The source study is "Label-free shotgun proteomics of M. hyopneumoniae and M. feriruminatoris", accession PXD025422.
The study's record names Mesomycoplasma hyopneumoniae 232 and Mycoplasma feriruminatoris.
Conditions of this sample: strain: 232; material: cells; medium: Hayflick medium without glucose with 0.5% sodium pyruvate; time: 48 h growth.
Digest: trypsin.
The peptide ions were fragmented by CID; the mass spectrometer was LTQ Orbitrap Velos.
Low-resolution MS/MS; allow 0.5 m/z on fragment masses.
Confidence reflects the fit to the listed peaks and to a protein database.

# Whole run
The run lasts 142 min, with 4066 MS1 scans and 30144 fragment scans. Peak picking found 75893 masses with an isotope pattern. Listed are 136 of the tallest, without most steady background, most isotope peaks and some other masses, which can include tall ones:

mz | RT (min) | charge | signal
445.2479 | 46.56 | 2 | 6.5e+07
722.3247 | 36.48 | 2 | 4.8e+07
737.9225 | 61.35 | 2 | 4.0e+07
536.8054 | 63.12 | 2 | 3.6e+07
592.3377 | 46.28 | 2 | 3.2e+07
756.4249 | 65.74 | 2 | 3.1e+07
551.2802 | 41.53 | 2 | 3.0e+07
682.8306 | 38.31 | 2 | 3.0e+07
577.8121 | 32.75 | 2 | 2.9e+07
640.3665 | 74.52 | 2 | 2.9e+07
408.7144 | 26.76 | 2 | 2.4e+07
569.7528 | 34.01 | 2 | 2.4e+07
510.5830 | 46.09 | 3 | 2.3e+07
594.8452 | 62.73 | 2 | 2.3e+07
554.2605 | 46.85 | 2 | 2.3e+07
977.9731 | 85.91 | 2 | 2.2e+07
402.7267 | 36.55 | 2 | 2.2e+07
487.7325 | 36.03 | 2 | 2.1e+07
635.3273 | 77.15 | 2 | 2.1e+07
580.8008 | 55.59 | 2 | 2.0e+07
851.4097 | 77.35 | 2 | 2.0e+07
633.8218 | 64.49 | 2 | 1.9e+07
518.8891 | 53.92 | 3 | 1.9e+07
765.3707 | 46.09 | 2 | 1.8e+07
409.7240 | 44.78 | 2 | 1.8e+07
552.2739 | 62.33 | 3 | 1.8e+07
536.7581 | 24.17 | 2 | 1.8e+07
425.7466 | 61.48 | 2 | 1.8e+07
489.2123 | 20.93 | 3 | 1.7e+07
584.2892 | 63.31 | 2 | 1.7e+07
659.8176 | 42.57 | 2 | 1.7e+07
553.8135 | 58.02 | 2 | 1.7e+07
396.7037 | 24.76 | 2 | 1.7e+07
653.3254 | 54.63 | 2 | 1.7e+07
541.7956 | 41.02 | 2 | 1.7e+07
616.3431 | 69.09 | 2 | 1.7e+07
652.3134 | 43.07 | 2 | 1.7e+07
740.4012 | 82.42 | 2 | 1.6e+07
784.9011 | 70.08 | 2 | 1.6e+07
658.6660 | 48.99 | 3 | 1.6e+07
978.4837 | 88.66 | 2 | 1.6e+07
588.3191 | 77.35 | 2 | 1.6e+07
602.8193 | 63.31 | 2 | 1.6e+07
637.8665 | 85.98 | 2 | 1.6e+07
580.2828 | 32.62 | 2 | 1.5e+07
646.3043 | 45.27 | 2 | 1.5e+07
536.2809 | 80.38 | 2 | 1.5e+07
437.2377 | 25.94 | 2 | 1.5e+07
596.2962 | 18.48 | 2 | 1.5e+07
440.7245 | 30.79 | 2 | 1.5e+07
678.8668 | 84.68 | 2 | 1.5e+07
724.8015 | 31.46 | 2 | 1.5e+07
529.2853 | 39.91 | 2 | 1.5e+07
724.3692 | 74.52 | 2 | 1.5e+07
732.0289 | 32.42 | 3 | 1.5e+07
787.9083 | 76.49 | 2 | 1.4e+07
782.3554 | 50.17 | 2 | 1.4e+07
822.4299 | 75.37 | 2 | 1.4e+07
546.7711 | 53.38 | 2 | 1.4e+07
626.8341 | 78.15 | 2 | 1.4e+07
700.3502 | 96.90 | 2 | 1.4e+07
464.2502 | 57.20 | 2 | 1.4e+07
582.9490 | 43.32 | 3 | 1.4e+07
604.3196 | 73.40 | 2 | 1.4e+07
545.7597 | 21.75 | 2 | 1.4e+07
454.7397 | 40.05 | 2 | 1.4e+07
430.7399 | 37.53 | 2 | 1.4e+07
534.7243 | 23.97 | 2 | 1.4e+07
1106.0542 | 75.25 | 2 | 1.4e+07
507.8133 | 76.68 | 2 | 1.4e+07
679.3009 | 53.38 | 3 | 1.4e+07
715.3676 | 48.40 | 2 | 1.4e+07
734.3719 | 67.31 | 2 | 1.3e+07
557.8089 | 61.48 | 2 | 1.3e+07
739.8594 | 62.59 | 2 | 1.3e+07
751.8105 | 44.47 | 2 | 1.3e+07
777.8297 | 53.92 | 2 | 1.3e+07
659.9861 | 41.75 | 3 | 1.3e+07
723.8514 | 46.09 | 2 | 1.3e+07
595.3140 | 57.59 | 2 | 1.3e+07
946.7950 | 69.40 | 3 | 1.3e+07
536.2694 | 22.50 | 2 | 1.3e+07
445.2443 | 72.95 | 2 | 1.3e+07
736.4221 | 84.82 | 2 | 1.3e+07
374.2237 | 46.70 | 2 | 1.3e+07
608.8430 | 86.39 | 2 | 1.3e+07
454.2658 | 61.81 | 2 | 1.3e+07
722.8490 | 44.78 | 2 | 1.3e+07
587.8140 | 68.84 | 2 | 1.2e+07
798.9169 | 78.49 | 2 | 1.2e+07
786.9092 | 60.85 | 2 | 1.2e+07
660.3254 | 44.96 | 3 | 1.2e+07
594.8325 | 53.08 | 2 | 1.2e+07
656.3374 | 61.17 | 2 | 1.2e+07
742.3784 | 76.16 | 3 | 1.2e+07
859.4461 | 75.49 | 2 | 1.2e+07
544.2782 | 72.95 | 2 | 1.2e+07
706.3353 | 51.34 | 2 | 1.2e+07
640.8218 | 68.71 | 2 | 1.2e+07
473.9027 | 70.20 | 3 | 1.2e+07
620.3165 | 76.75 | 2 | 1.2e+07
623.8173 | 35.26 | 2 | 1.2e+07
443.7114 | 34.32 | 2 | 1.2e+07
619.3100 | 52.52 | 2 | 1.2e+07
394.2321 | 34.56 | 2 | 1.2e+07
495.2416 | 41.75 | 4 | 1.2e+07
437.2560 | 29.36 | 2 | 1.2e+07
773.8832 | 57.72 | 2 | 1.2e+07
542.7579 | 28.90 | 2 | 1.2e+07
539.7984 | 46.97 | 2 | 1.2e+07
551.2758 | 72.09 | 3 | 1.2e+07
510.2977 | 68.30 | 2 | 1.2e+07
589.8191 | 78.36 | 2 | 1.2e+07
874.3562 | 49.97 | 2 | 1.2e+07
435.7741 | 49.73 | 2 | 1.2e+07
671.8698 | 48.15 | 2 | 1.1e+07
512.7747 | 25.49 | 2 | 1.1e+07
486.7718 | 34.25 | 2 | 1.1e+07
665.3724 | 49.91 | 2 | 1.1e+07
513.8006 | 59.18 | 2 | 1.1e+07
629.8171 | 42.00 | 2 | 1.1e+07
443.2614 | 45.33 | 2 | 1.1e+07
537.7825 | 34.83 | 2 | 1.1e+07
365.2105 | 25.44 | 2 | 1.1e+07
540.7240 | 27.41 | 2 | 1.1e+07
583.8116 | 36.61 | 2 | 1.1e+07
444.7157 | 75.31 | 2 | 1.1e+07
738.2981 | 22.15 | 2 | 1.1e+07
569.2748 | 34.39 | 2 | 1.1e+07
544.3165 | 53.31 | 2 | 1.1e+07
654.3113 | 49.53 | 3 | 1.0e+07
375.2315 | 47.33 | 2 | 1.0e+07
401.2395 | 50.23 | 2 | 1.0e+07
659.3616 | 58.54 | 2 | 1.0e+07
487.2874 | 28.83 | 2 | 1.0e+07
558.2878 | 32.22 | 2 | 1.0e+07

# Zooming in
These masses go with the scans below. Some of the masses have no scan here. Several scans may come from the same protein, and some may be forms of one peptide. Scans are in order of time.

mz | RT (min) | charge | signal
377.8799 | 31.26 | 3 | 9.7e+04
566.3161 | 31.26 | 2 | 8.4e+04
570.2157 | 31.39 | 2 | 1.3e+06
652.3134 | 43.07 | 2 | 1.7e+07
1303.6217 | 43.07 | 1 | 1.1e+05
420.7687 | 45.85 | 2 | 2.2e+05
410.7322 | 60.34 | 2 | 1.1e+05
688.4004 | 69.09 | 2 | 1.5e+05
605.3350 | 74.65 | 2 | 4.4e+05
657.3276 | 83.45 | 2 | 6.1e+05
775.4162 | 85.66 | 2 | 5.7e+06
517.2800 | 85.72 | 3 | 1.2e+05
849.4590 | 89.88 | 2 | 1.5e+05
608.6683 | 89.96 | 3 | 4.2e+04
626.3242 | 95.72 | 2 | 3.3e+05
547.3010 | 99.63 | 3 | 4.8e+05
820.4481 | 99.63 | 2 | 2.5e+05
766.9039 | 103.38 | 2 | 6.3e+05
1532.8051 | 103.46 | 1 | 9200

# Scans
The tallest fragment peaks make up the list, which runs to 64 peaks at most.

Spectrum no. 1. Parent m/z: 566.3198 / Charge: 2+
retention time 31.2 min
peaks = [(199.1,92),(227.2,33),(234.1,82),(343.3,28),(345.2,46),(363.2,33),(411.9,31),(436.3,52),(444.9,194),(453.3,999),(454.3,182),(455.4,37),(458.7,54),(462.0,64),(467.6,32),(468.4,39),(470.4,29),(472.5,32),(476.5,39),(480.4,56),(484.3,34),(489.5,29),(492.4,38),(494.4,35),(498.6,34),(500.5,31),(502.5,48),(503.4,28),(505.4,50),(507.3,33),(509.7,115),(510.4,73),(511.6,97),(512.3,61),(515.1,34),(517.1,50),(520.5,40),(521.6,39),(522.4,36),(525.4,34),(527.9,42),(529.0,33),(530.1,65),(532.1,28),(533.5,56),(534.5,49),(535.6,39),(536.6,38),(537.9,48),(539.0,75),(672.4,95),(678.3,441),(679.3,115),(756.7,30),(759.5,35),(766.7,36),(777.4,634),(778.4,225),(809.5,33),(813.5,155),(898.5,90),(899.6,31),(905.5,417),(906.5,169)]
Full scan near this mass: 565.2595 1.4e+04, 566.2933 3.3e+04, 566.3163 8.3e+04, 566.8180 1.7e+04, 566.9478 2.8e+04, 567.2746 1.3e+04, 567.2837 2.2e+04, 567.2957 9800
Rank 1: LIKVDAEESK
Probability correct: 0.90
Source protein: Thioredoxin domain-containing protein (mhp009, Q602E1, Mesomycoplasma hyopneumoniae)
Matched peaks: 199.1 is a2, 227.2 is b2, 234.1 is y2, 345.2 is y3-18, 363.2 is y3, 436.3 is b4-18, 453.3 is y8(2+), 454.3 is b4, 455.4 is b4 iso1, 509.7 is y9(2+), 678.3 is y6, 679.3 is y6 iso1, 759.5 is y7-18, 777.4 is y7, 778.4 is y7 iso1, 898.5 is b8, 899.6 is b8 iso1, 905.5 is y8, 906.5 is y8 iso1

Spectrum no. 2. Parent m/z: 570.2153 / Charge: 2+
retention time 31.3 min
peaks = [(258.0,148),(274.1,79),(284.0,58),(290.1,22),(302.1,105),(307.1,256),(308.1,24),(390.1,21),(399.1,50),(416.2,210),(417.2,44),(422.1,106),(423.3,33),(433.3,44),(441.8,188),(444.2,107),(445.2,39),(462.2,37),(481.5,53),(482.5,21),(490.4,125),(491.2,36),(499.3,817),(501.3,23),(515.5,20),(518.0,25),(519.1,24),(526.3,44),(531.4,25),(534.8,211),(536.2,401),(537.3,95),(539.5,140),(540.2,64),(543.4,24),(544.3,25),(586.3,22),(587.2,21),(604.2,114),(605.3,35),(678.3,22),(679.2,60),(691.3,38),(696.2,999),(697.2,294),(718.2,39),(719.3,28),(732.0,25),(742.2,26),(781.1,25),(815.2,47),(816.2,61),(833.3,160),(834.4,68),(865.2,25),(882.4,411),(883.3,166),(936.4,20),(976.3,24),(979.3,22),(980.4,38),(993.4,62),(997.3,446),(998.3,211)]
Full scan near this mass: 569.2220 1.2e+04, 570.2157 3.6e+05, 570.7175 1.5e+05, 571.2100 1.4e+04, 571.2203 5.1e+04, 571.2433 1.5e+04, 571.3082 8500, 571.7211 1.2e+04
Rank 1: AADWC[Carbamidomethyl]NDC[Carbamidomethyl]K
Probability correct: 0.99
Source protein: Thioredoxin domain-containing protein (mhp009, Q602E1, Mesomycoplasma hyopneumoniae)
Matched peaks: 258.0 is b3, 290.1 is y2-17, 307.1 is y2, 416.2 is a4, 422.1 is y3, 423.3 is y3 iso1, 441.8 is y6(2+), 444.2 is b4, 445.2 is b4 iso1, 490.4 is y7-18(2+), 499.3 is y7(2+), 534.8 is y8(2+), 536.2 is y4, 537.3 is y4 iso1, 604.2 is b5, 605.3 is b5 iso1, 679.2 is y5-17, 696.2 is y5, 697.2 is y5 iso1, 718.2 is b6, 815.2 is b7-18, 816.2 is b7-17, 833.3 is b7, 834.4 is b7 iso1, 865.2 is y6-17, 882.4 is y6, 883.3 is y6 iso1, 976.3 is b8-17, 979.3 is y7-18, 980.4 is y7-17, 993.4 is b8, 997.3 is y7, 998.3 is y7 iso1

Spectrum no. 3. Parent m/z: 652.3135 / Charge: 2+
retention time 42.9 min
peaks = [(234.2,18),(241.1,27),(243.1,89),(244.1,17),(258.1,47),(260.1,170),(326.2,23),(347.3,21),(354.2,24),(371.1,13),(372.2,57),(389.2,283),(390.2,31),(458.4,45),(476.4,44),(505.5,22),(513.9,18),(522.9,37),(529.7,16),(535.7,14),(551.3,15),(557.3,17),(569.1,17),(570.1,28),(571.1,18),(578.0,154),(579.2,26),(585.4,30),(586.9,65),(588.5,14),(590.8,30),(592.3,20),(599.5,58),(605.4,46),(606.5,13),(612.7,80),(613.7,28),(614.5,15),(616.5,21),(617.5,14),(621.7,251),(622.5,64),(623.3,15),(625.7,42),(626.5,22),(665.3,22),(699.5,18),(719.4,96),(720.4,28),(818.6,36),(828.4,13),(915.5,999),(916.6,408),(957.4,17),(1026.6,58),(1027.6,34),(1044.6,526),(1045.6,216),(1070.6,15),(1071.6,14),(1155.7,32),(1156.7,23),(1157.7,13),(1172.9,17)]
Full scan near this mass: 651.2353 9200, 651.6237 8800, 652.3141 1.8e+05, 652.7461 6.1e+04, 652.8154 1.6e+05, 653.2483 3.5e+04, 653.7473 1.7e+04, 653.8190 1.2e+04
Rank 1: MQEPVNEELSK
Probability correct: 0.99
Source protein: Thioredoxin domain-containing protein (mhp009, Q602E1, Mesomycoplasma hyopneumoniae)
Matched peaks: 234.2 is y2, 243.1 is b2-17, 260.1 is b2, 347.3 is y3, 372.2 is b3-17, 389.2 is b3, 390.2 is b3 iso1, 476.4 is y4, 522.9 is y9(2+), 578.0 is y10-18(2+), 585.4 is b5, 586.9 is y10(2+), 605.4 is y5, 606.5 is y5 iso1, 719.4 is y6, 720.4 is y6 iso1, 818.6 is y7, 828.4 is b7, 915.5 is y8, 916.6 is y8 iso1, 957.4 is b8, 1026.6 is y9-18, 1044.6 is y9, 1045.6 is y9 iso1, 1155.7 is y10-17, 1156.7 is y10-17 iso1

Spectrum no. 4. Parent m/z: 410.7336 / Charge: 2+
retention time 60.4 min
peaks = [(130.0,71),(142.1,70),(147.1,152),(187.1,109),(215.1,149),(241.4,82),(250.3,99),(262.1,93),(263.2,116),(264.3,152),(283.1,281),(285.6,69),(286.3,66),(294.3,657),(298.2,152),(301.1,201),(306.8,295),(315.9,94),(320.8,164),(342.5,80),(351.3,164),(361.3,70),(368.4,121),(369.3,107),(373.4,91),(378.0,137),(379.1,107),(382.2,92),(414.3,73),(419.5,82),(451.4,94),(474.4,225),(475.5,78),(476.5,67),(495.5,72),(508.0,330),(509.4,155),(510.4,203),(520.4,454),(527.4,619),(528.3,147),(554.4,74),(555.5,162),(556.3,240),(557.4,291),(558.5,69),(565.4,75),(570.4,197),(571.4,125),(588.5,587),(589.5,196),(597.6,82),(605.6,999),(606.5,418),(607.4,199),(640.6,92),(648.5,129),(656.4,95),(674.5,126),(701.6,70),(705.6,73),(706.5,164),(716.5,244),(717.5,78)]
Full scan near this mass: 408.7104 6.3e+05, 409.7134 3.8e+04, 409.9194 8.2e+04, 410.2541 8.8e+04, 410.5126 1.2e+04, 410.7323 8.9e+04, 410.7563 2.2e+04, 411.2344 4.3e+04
Rank 1: DGQILFK
Probability correct: 0.99
Source protein: Thioredoxin domain-containing protein (mhp009, Q602E1, Mesomycoplasma hyopneumoniae)
Matched peaks: 147.1 is y1, 283.1 is b3-18, 294.3 is y2, 301.1 is b3, 414.3 is b4, 509.4 is b5-18, 520.4 is y4, 527.4 is b5, 528.3 is b5 iso1, 648.5 is y5, 656.4 is b6-18, 674.5 is b6, 705.6 is y6

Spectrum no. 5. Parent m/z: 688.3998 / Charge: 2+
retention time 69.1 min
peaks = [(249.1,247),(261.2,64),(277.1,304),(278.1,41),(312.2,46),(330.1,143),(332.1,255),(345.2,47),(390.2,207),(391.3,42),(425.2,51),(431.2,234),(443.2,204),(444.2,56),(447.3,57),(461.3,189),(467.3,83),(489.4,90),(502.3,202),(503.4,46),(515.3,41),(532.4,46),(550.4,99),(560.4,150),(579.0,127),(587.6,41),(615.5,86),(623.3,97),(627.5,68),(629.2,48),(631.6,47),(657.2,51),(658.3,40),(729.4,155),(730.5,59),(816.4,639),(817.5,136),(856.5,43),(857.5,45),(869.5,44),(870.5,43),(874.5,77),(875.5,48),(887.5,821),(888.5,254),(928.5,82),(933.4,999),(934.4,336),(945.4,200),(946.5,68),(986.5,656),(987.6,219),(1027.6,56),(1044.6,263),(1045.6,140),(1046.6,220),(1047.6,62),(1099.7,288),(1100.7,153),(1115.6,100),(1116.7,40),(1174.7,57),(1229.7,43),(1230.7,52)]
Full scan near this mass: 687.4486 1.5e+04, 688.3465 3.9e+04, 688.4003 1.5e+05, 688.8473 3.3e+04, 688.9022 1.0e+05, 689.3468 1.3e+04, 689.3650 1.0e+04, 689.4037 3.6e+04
Rank 1: YLIVASNIAVANK
Probability correct: 0.99
Source protein: Thioredoxin domain-containing protein (mhp009, Q602E1, Mesomycoplasma hyopneumoniae)
Matched peaks: 249.1 is a2, 261.2 is y2, 277.1 is b2, 332.1 is y3, 390.2 is b3, 391.3 is b3 iso1, 431.2 is y4, 461.3 is a4, 489.4 is b4, 502.3 is y5, 503.4 is y5 iso1, 532.4 is a5, 550.4 is y11(2+), 560.4 is b5, 615.5 is y6, 729.4 is y7, 730.5 is y7 iso1, 816.4 is y8, 817.5 is y8 iso1, 856.5 is b8-18, 857.5 is b8-17, 869.5 is y9-18, 874.5 is b8, 875.5 is b8 iso1, 887.5 is y9, 888.5 is y9 iso1, 928.5 is b9-17, 945.4 is b9, 946.5 is b9 iso1, 986.5 is y10, 987.6 is y10 iso1, 1027.6 is b10-17, 1044.6 is b10, 1045.6 is b10 iso1, 1099.7 is y11, 1100.7 is y11 iso1, 1115.6 is b11, 1116.7 is b11 iso1, 1229.7 is b12

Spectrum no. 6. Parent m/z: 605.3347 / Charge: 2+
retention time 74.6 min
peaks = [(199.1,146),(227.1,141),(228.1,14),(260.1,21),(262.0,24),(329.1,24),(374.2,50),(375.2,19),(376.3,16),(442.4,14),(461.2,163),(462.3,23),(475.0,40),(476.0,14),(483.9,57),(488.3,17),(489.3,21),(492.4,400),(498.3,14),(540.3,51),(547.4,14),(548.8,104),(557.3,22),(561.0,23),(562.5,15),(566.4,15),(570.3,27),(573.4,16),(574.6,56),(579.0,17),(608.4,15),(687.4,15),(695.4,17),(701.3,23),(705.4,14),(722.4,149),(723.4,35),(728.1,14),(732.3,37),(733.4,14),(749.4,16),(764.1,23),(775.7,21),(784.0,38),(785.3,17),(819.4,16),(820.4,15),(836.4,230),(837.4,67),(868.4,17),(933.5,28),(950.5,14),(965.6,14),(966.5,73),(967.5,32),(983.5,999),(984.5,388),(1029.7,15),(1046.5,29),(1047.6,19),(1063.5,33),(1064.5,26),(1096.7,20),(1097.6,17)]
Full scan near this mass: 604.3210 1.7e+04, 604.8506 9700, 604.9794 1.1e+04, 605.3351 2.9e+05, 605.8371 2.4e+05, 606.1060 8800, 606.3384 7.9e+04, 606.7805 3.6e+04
Rank 1: IIFNNFSNIK
Probability correct: 0.99
Source protein: Thioredoxin domain-containing protein (mhp009, Q602E1, Mesomycoplasma hyopneumoniae)
Matched peaks: 199.1 is a2, 227.1 is b2, 260.1 is y2, 461.2 is y4, 462.3 is y4 iso1, 492.4 is y8(2+), 548.8 is y9(2+), 722.4 is y6, 723.4 is y6 iso1, 732.3 is b6-17, 733.4 is b6-17 iso1, 749.4 is b6, 836.4 is y7 or b7, 933.5 is b8-17, 966.5 is y8-17, 967.5 is y8-17 iso1, 983.5 is y8, 984.5 is y8 iso1, 1046.5 is b9-17, 1047.6 is b9-17 iso1, 1063.5 is b9, 1064.5 is b9 iso1

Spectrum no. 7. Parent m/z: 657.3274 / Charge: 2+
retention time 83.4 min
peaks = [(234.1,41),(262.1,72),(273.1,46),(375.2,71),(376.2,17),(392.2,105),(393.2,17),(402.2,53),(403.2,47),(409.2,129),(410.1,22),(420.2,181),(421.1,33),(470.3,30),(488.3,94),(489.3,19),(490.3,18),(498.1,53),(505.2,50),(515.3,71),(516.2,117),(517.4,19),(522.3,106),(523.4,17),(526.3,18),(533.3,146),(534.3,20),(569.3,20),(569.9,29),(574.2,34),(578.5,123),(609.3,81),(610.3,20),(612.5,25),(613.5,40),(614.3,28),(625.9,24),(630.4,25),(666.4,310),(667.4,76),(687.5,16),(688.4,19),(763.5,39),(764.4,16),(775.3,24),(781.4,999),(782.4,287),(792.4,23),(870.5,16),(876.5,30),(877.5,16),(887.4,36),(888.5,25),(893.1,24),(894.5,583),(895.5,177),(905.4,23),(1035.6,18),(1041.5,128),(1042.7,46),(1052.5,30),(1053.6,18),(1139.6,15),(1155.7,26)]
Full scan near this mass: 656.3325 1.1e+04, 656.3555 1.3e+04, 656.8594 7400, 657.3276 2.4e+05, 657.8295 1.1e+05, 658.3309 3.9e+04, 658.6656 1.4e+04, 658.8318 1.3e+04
Rank 1: SANFIDGSLFSR
Probability correct: 0.99
Source protein: Thioredoxin domain-containing protein (mhp009, Q602E1, Mesomycoplasma hyopneumoniae)
Matched peaks: 262.1 is y2, 273.1 is b3, 392.2 is a4 or y3-17, 402.2 is b4-18, 409.2 is y3, 410.1 is y3 iso1, 420.2 is b4, 421.1 is b4 iso1, 515.3 is b5-18, 516.2 is b5-17, 517.4 is b5-17 iso1, 522.3 is y4, 523.4 is y4 iso1, 533.3 is b5, 534.3 is b5 iso1, 578.5 is y10(2+), 609.3 is y5, 610.3 is y5 iso1, 666.4 is y6, 667.4 is y6 iso1, 763.5 is y7-18, 775.3 is b8-17, 781.4 is y7, 782.4 is y7 iso1, 792.4 is b8, 876.5 is y8-18, 887.4 is b9-18, 894.5 is y8, 895.5 is y8 iso1, 905.4 is b9, 1041.5 is y9, 1042.7 is y9 iso1, 1052.5 is b10, 1053.6 is b10 iso1, 1155.7 is y10

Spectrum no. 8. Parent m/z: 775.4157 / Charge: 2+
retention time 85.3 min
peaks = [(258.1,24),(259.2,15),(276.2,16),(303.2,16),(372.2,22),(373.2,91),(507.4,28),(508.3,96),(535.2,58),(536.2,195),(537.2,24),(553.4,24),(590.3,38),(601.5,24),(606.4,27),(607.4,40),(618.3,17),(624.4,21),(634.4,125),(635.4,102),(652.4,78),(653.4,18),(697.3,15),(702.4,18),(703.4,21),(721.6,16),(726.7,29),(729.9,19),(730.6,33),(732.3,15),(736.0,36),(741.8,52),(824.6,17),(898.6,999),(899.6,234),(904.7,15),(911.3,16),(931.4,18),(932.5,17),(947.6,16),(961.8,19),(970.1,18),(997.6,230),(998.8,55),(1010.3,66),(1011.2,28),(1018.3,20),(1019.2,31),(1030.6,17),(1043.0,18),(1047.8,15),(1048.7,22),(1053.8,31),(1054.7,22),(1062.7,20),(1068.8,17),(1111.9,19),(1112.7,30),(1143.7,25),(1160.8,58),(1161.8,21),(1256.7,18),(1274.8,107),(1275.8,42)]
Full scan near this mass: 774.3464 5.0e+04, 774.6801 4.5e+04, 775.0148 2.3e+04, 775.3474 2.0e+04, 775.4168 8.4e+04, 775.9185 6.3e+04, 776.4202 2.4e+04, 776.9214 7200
Rank 1: QFNYVPAEVLIEK
Probability correct: 0.99
Source protein: Thioredoxin domain-containing protein (mhp009, Q602E1, Mesomycoplasma hyopneumoniae)
Matched peaks: 372.2 is b3-18, 373.2 is b3-17, 535.2 is b4-18, 536.2 is b4-17, 537.2 is b4-17 iso1, 553.4 is b4, 601.5 is y5, 624.4 is a5, 634.4 is b5-18, 652.4 is b5, 653.4 is b5 iso1, 730.6 is y6, 898.6 is y8, 899.6 is y8 iso1, 997.6 is y9, 1048.7 is b9, 1160.8 is y10, 1161.8 is y10 iso1, 1274.8 is y11 or b11

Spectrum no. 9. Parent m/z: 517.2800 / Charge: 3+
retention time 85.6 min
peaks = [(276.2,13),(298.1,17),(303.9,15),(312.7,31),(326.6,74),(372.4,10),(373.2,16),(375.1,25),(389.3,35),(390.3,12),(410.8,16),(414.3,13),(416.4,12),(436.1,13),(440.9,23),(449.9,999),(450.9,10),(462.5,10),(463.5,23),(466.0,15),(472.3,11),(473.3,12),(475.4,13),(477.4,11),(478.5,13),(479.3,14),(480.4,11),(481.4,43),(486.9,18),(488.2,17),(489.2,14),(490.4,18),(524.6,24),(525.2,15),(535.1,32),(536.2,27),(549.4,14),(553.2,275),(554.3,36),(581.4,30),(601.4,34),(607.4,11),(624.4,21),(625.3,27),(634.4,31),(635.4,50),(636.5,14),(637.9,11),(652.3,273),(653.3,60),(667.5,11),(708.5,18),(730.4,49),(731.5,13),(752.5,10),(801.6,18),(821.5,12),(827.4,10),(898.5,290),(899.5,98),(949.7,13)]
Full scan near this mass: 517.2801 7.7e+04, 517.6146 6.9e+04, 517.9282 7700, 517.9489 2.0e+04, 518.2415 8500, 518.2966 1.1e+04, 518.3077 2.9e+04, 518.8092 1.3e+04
Same neutral mass as scan 8, at another charge and at about the same time. Shared peaks include scan 8's b4, b5, y5, y6 and y8.
Rank 1: QFNYVPAEVLIEK
Probability correct: 0.99
Source protein: Thioredoxin domain-containing protein (mhp009, Q602E1, Mesomycoplasma hyopneumoniae)
Matched peaks: 375.1 is b6(2+), 389.3 is y3, 440.9 is y8-18(2+), 449.9 is y8(2+), 553.2 is b4, 554.3 is b4 iso1, 601.4 is y5, 634.4 is b5-18, 652.3 is b5, 653.3 is b5 iso1, 730.4 is y6, 731.5 is y6 iso1, 898.5 is y8, 899.5 is y8 iso1

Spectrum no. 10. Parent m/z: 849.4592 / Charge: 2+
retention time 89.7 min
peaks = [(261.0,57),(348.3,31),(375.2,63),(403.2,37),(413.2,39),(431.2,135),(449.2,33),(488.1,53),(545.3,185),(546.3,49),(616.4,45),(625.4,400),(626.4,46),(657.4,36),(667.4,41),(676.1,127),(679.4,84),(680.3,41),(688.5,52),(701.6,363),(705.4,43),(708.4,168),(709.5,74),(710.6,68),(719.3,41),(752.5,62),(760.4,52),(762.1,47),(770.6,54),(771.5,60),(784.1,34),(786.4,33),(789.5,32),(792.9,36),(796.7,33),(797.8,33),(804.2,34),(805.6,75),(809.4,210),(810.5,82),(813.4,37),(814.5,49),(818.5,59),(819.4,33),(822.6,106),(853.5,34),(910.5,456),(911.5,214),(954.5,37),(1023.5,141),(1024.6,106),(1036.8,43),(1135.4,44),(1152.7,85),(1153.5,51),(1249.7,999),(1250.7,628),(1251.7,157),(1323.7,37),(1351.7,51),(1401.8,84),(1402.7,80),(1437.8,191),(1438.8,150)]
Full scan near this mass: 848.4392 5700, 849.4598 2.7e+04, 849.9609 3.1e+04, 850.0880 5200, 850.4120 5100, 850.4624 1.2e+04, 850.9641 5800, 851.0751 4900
Rank 1: IFSTPEITTYGILSR
Probability correct: 0.99
Source protein: Thioredoxin domain-containing protein (mhp009, Q602E1, Mesomycoplasma hyopneumoniae)
Matched peaks: 261.0 is b2, 348.3 is b3, 375.2 is y3, 431.2 is b4-18, 449.2 is b4, 545.3 is y5, 625.4 is y11(2+), 657.4 is b6-18, 676.1 is y12(2+), 708.4 is y6, 709.5 is y6 iso1, 760.4 is a7, 792.9 is y14(2+), 809.4 is y7, 810.5 is y7 iso1, 910.5 is y8, 911.5 is y8 iso1, 1023.5 is y9, 1024.6 is y9 iso1, 1152.7 is y10, 1249.7 is y11, 1250.7 is y11 iso1, 1323.7 is b12, 1437.8 is y13, 1438.8 is y13 iso1

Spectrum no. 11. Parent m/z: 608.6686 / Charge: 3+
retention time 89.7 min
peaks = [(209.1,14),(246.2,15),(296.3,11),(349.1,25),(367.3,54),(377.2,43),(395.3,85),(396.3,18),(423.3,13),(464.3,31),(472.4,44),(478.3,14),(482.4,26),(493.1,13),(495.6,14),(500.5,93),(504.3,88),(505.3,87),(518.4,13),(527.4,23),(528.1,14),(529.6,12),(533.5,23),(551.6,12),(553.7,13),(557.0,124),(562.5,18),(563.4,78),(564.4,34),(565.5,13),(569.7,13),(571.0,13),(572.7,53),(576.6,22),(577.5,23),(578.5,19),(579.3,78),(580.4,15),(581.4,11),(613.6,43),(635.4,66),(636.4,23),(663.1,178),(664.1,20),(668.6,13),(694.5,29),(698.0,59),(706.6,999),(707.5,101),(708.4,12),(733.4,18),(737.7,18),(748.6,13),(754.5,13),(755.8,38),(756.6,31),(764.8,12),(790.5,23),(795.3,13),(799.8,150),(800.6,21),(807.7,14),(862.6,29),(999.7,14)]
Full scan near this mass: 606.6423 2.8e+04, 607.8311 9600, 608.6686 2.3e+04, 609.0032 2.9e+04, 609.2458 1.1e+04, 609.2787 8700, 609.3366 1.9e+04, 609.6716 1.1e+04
Rank 1: EPSVSVLIHNIYPEVK
Probability correct: 0.99
Source protein: Thioredoxin domain-containing protein (mhp009, Q602E1, Mesomycoplasma hyopneumoniae)
Matched peaks: 395.3 is b4-18, 396.3 is b4-18 iso1, 472.4 is y4, 500.5 is y8(2+) or b5, 504.3 is y13(3+), 557.0 is y9(2+), 613.6 is y10(2+), 635.4 is y5, 636.4 is y5 iso1, 663.1 is y11(2+), 694.5 is b7-18, 706.6 is y12(2+), 799.8 is y14(2+), 862.6 is y7

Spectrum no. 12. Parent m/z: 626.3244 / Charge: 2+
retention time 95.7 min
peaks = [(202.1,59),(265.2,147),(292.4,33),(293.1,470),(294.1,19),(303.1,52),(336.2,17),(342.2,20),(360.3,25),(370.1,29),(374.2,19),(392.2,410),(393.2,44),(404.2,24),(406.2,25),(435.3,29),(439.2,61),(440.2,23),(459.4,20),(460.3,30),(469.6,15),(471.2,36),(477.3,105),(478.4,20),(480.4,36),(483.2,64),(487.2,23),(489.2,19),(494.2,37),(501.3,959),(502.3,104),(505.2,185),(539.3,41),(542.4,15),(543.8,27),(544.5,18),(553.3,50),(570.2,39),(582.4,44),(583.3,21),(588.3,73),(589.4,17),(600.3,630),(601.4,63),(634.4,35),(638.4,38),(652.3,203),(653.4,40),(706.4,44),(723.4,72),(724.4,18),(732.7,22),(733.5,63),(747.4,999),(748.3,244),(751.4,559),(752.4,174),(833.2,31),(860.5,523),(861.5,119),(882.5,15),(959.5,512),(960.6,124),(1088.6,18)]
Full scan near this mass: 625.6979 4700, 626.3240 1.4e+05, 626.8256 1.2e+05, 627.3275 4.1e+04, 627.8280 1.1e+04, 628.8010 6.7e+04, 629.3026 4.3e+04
Rank 1: YEVLFVPTHF
Probability correct: 0.99
Source protein: Thioredoxin domain-containing protein (mhp009, Q602E1, Mesomycoplasma hyopneumoniae)
Matched peaks: 265.2 is a2, 293.1 is b2, 303.1 is y2, 374.2 is b3-18, 392.2 is b3, 393.2 is b3 iso1, 404.2 is y3, 477.3 is a4, 480.4 is y8(2+), 483.2 is y4-18, 487.2 is b4-18, 501.3 is y4, 502.3 is y4 iso1, 505.2 is b4, 582.4 is y5-18, 583.3 is y5-18 iso1, 600.3 is y5, 601.4 is y5 iso1, 634.4 is b5-18, 652.3 is b5, 653.4 is b5 iso1, 723.4 is a6, 733.5 is b6-18, 747.4 is y6, 748.3 is y6 iso1, 751.4 is b6, 752.4 is b6 iso1, 860.5 is y7, 861.5 is y7 iso1, 959.5 is y8, 960.6 is y8 iso1

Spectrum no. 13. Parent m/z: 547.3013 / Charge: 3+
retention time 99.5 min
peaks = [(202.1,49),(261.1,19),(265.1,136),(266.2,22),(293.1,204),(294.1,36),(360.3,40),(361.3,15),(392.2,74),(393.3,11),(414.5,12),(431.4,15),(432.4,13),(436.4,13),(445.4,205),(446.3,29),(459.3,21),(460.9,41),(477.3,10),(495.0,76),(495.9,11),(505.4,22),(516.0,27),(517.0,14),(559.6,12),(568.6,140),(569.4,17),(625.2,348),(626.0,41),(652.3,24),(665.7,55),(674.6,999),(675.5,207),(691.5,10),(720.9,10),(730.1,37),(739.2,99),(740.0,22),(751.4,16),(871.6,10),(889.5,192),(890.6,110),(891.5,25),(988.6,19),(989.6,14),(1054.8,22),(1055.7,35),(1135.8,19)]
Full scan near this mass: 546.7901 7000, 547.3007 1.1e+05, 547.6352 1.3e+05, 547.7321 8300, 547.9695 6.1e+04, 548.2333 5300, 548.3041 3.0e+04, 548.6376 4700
Compared with scan 12, the neutral mass is about 388.25 Da heavier. Recurring here: that scan's b2, b3, b4, b5 and b6. Moved by the same mass, divided by the ion's charge: that scan's y4 to 889.5 (y7 here), y5 to 988.6 (y8 here), y8(2+) to 674.6 (y11(2+) here).
Rank 1: YEVLFVPTHFIFK
Probability correct: 0.99
Source protein: Thioredoxin domain-containing protein (mhp009, Q602E1, Mesomycoplasma hyopneumoniae)
Matched peaks: 265.1 is a2, 293.1 is b2, 392.2 is b3, 393.3 is b3 iso1, 445.4 is y7(2+), 495.0 is y8(2+), 505.4 is b4, 568.6 is y9(2+), 625.2 is y10(2+), 652.3 is b5, 674.6 is y11(2+), 730.1 is y12-18(2+), 739.2 is y12(2+), 751.4 is b6, 889.5 is y7, 890.6 is y7 iso1, 988.6 is y8, 989.6 is y8 iso1

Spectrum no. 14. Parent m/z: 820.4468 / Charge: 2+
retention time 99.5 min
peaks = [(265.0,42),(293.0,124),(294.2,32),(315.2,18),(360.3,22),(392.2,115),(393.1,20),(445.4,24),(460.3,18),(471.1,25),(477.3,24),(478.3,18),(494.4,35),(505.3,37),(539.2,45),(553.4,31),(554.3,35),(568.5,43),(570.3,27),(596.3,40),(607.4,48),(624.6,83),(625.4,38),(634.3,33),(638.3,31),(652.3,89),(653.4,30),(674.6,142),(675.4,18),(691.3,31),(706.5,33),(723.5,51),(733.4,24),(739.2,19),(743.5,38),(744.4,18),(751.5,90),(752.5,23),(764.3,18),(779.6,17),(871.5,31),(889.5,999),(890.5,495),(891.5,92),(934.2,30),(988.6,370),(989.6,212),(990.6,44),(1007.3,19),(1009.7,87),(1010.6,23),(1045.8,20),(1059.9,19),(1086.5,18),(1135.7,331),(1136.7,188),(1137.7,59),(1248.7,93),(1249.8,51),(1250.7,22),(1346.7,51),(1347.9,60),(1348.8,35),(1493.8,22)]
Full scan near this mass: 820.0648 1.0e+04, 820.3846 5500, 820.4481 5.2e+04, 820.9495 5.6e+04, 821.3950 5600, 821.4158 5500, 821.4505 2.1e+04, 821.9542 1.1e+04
Same neutral mass as scan 13, in a different charge state and at about the same time. The peaks in common include scan 13's b4, b5, b6, y7, y7(2+), y8, y9(2+) and y11(2+).
Rank 1: YEVLFVPTHFIFK
Probability correct: 0.99
Source protein: Thioredoxin domain-containing protein (mhp009, Q602E1, Mesomycoplasma hyopneumoniae)
Matched peaks: 265.0 is a2, 293.0 is b2, 392.2 is b3, 393.1 is b3 iso1, 445.4 is y7(2+), 477.3 is a4, 505.3 is b4, 554.3 is y4, 568.5 is y9(2+), 634.3 is b5-18, 652.3 is b5, 653.4 is b5 iso1, 674.6 is y11(2+), 691.3 is y5, 723.5 is a6, 733.4 is b6-18, 751.5 is b6, 752.5 is b6 iso1, 871.5 is y7-18, 889.5 is y7, 890.5 is y7 iso1, 988.6 is y8, 989.6 is y8 iso1, 1135.7 is y9, 1136.7 is y9 iso1, 1248.7 is y10, 1249.8 is y10 iso1, 1346.7 is b11, 1347.9 is y11, 1348.8 is y11 iso1, 1493.8 is b12

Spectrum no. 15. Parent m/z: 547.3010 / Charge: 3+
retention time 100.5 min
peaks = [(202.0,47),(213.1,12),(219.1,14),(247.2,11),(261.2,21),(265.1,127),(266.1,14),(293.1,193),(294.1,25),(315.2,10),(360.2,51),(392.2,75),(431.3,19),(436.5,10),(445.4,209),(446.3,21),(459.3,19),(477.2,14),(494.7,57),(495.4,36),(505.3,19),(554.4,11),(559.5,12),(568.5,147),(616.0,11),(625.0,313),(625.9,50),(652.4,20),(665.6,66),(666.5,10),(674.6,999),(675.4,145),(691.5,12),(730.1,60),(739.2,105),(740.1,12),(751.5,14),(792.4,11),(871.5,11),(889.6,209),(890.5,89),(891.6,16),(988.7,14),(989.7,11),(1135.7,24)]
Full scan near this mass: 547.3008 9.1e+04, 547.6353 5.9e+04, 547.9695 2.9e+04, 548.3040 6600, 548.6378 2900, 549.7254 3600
Same precursor as scan 13. Recurring here: scan 13's b6, y7, y7(2+), y8(2+), y9(2+), y10(2+), y11(2+) and y12(2+).
Rank 1: YEVLFVPTHFIFK
Probability correct: 0.99
Source protein: Thioredoxin domain-containing protein (mhp009, Q602E1, Mesomycoplasma hyopneumoniae)
Matched peaks: 265.1 is a2 or y6(3+), 293.1 is b2, 392.2 is b3, 445.4 is y7(2+), 494.7 is y8(2+), 505.3 is b4, 568.5 is y9(2+), 625.0 is y10(2+), 652.4 is b5, 674.6 is y11(2+), 730.1 is y12-18(2+), 739.2 is y12(2+), 751.5 is b6, 889.6 is y7, 890.5 is y7 iso1, 1135.7 is y9

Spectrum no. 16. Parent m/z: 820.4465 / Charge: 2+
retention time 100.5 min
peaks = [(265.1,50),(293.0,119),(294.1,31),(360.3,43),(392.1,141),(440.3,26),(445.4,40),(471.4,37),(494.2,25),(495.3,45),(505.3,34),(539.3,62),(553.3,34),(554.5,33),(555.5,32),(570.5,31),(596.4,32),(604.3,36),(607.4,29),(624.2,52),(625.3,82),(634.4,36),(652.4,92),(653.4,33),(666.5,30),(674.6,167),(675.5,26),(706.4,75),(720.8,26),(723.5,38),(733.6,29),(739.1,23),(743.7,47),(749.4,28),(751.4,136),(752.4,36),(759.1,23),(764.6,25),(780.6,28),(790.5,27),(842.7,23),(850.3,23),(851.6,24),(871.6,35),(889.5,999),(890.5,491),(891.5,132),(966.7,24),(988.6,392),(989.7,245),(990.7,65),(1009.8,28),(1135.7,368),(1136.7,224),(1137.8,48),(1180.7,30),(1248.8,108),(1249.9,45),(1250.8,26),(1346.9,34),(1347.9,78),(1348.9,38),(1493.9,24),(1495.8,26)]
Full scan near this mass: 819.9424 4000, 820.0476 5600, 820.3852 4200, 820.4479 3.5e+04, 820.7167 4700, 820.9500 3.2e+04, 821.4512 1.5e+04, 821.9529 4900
Same precursor as scan 14. Shared peaks include scan 14's b12, y7, y7(2+), y8, y9, y10, y11 and y11(2+).
Rank 1: YEVLFVPTHFIFK
Probability correct: 0.99
Source protein: Thioredoxin domain-containing protein (mhp009, Q602E1, Mesomycoplasma hyopneumoniae)
Matched peaks: 265.1 is a2, 293.0 is b2, 392.1 is b3, 445.4 is y7(2+), 505.3 is b4, 625.3 is y10(2+), 634.4 is b5-18, 652.4 is b5, 653.4 is b5 iso1, 674.6 is y11(2+), 723.5 is a6, 733.6 is b6-18, 739.1 is y12(2+), 751.4 is b6, 752.4 is b6 iso1, 871.6 is y7-18, 889.5 is y7, 890.5 is y7 iso1, 988.6 is y8, 989.7 is y8 iso1, 1135.7 is y9, 1136.7 is y9 iso1, 1248.8 is y10, 1249.9 is y10 iso1, 1346.9 is b11, 1347.9 is y11, 1348.9 is y11 iso1, 1493.9 is b12

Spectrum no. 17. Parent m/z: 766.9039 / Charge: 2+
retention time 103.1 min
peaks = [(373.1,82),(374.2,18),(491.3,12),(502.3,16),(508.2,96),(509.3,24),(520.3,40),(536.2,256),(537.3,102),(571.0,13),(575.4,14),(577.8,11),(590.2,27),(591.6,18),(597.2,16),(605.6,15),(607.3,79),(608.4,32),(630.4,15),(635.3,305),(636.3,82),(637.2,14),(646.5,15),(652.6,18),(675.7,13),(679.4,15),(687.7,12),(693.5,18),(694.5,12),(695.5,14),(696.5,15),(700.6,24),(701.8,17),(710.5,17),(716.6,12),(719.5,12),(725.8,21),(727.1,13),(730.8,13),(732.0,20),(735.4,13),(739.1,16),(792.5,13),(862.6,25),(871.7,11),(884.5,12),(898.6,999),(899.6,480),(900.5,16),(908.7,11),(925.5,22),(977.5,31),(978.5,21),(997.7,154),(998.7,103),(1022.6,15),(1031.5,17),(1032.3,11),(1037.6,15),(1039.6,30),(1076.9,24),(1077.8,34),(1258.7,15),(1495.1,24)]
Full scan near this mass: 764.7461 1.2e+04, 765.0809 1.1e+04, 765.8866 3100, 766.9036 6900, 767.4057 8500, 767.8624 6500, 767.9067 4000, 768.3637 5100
Relative to scan 8, this peptide measures about 17.02 Da lighter. The peaks in common include that scan's y8 and y9. Moved by the same mass: scan 8's b4 to 536.2, b5 to 635.3.
Rank 1: [Gln->pyro-Glu]-QFNYVPAEVLIEK
Probability correct: 0.99
Source protein: Thioredoxin domain-containing protein (mhp009, Q602E1, Mesomycoplasma hyopneumoniae)
Matched peaks: 373.1 is b3, 374.2 is b3 iso1, 508.2 is a4, 536.2 is b4, 537.3 is b4 iso1, 607.3 is a5, 635.3 is b5, 636.3 is b5 iso1, 898.6 is y8, 899.6 is y8 iso1, 997.7 is y9, 998.7 is y9 iso1

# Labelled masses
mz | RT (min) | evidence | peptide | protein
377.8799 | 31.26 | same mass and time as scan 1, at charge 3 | LIKVDAEESK | mhp009
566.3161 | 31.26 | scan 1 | LIKVDAEESK | mhp009
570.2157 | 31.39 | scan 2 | AADWC[Carbamidomethyl]NDC[Carbamidomethyl]K | mhp009
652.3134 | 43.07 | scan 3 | MQEPVNEELSK | mhp009
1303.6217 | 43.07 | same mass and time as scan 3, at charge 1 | MQEPVNEELSK | mhp009
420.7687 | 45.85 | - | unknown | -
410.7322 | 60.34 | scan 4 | DGQILFK | mhp009
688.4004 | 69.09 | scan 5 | YLIVASNIAVANK | mhp009
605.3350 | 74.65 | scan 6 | IIFNNFSNIK | mhp009
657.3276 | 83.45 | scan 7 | SANFIDGSLFSR | mhp009
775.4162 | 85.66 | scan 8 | QFNYVPAEVLIEK | mhp009
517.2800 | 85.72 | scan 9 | QFNYVPAEVLIEK | mhp009
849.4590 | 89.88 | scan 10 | IFSTPEITTYGILSR | mhp009
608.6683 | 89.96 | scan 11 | EPSVSVLIHNIYPEVK | mhp009
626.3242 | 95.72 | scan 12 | YEVLFVPTHF | mhp009
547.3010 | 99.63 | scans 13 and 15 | YEVLFVPTHFIFK | mhp009
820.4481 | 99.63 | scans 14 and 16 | YEVLFVPTHFIFK | mhp009
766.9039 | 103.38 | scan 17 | [Gln->pyro-Glu]-QFNYVPAEVLIEK | mhp009
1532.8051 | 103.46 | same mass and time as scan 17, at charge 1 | [Gln->pyro-Glu]-QFNYVPAEVLIEK | mhp009

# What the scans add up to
- Scans 1, 2, 3, 4, 5, 6, 7, 8, 9, 10, 11, 12, 13, 14, 15, 16 and 17: 12 peptides of Thioredoxin domain-containing protein (mhp009, Q602E1, Mesomycoplasma hyopneumoniae). These scans cover residues 396-408, 422-433, 483-497, 510-519, 548-563, 587-606, 616-625 and 634-666 of its 673 residues.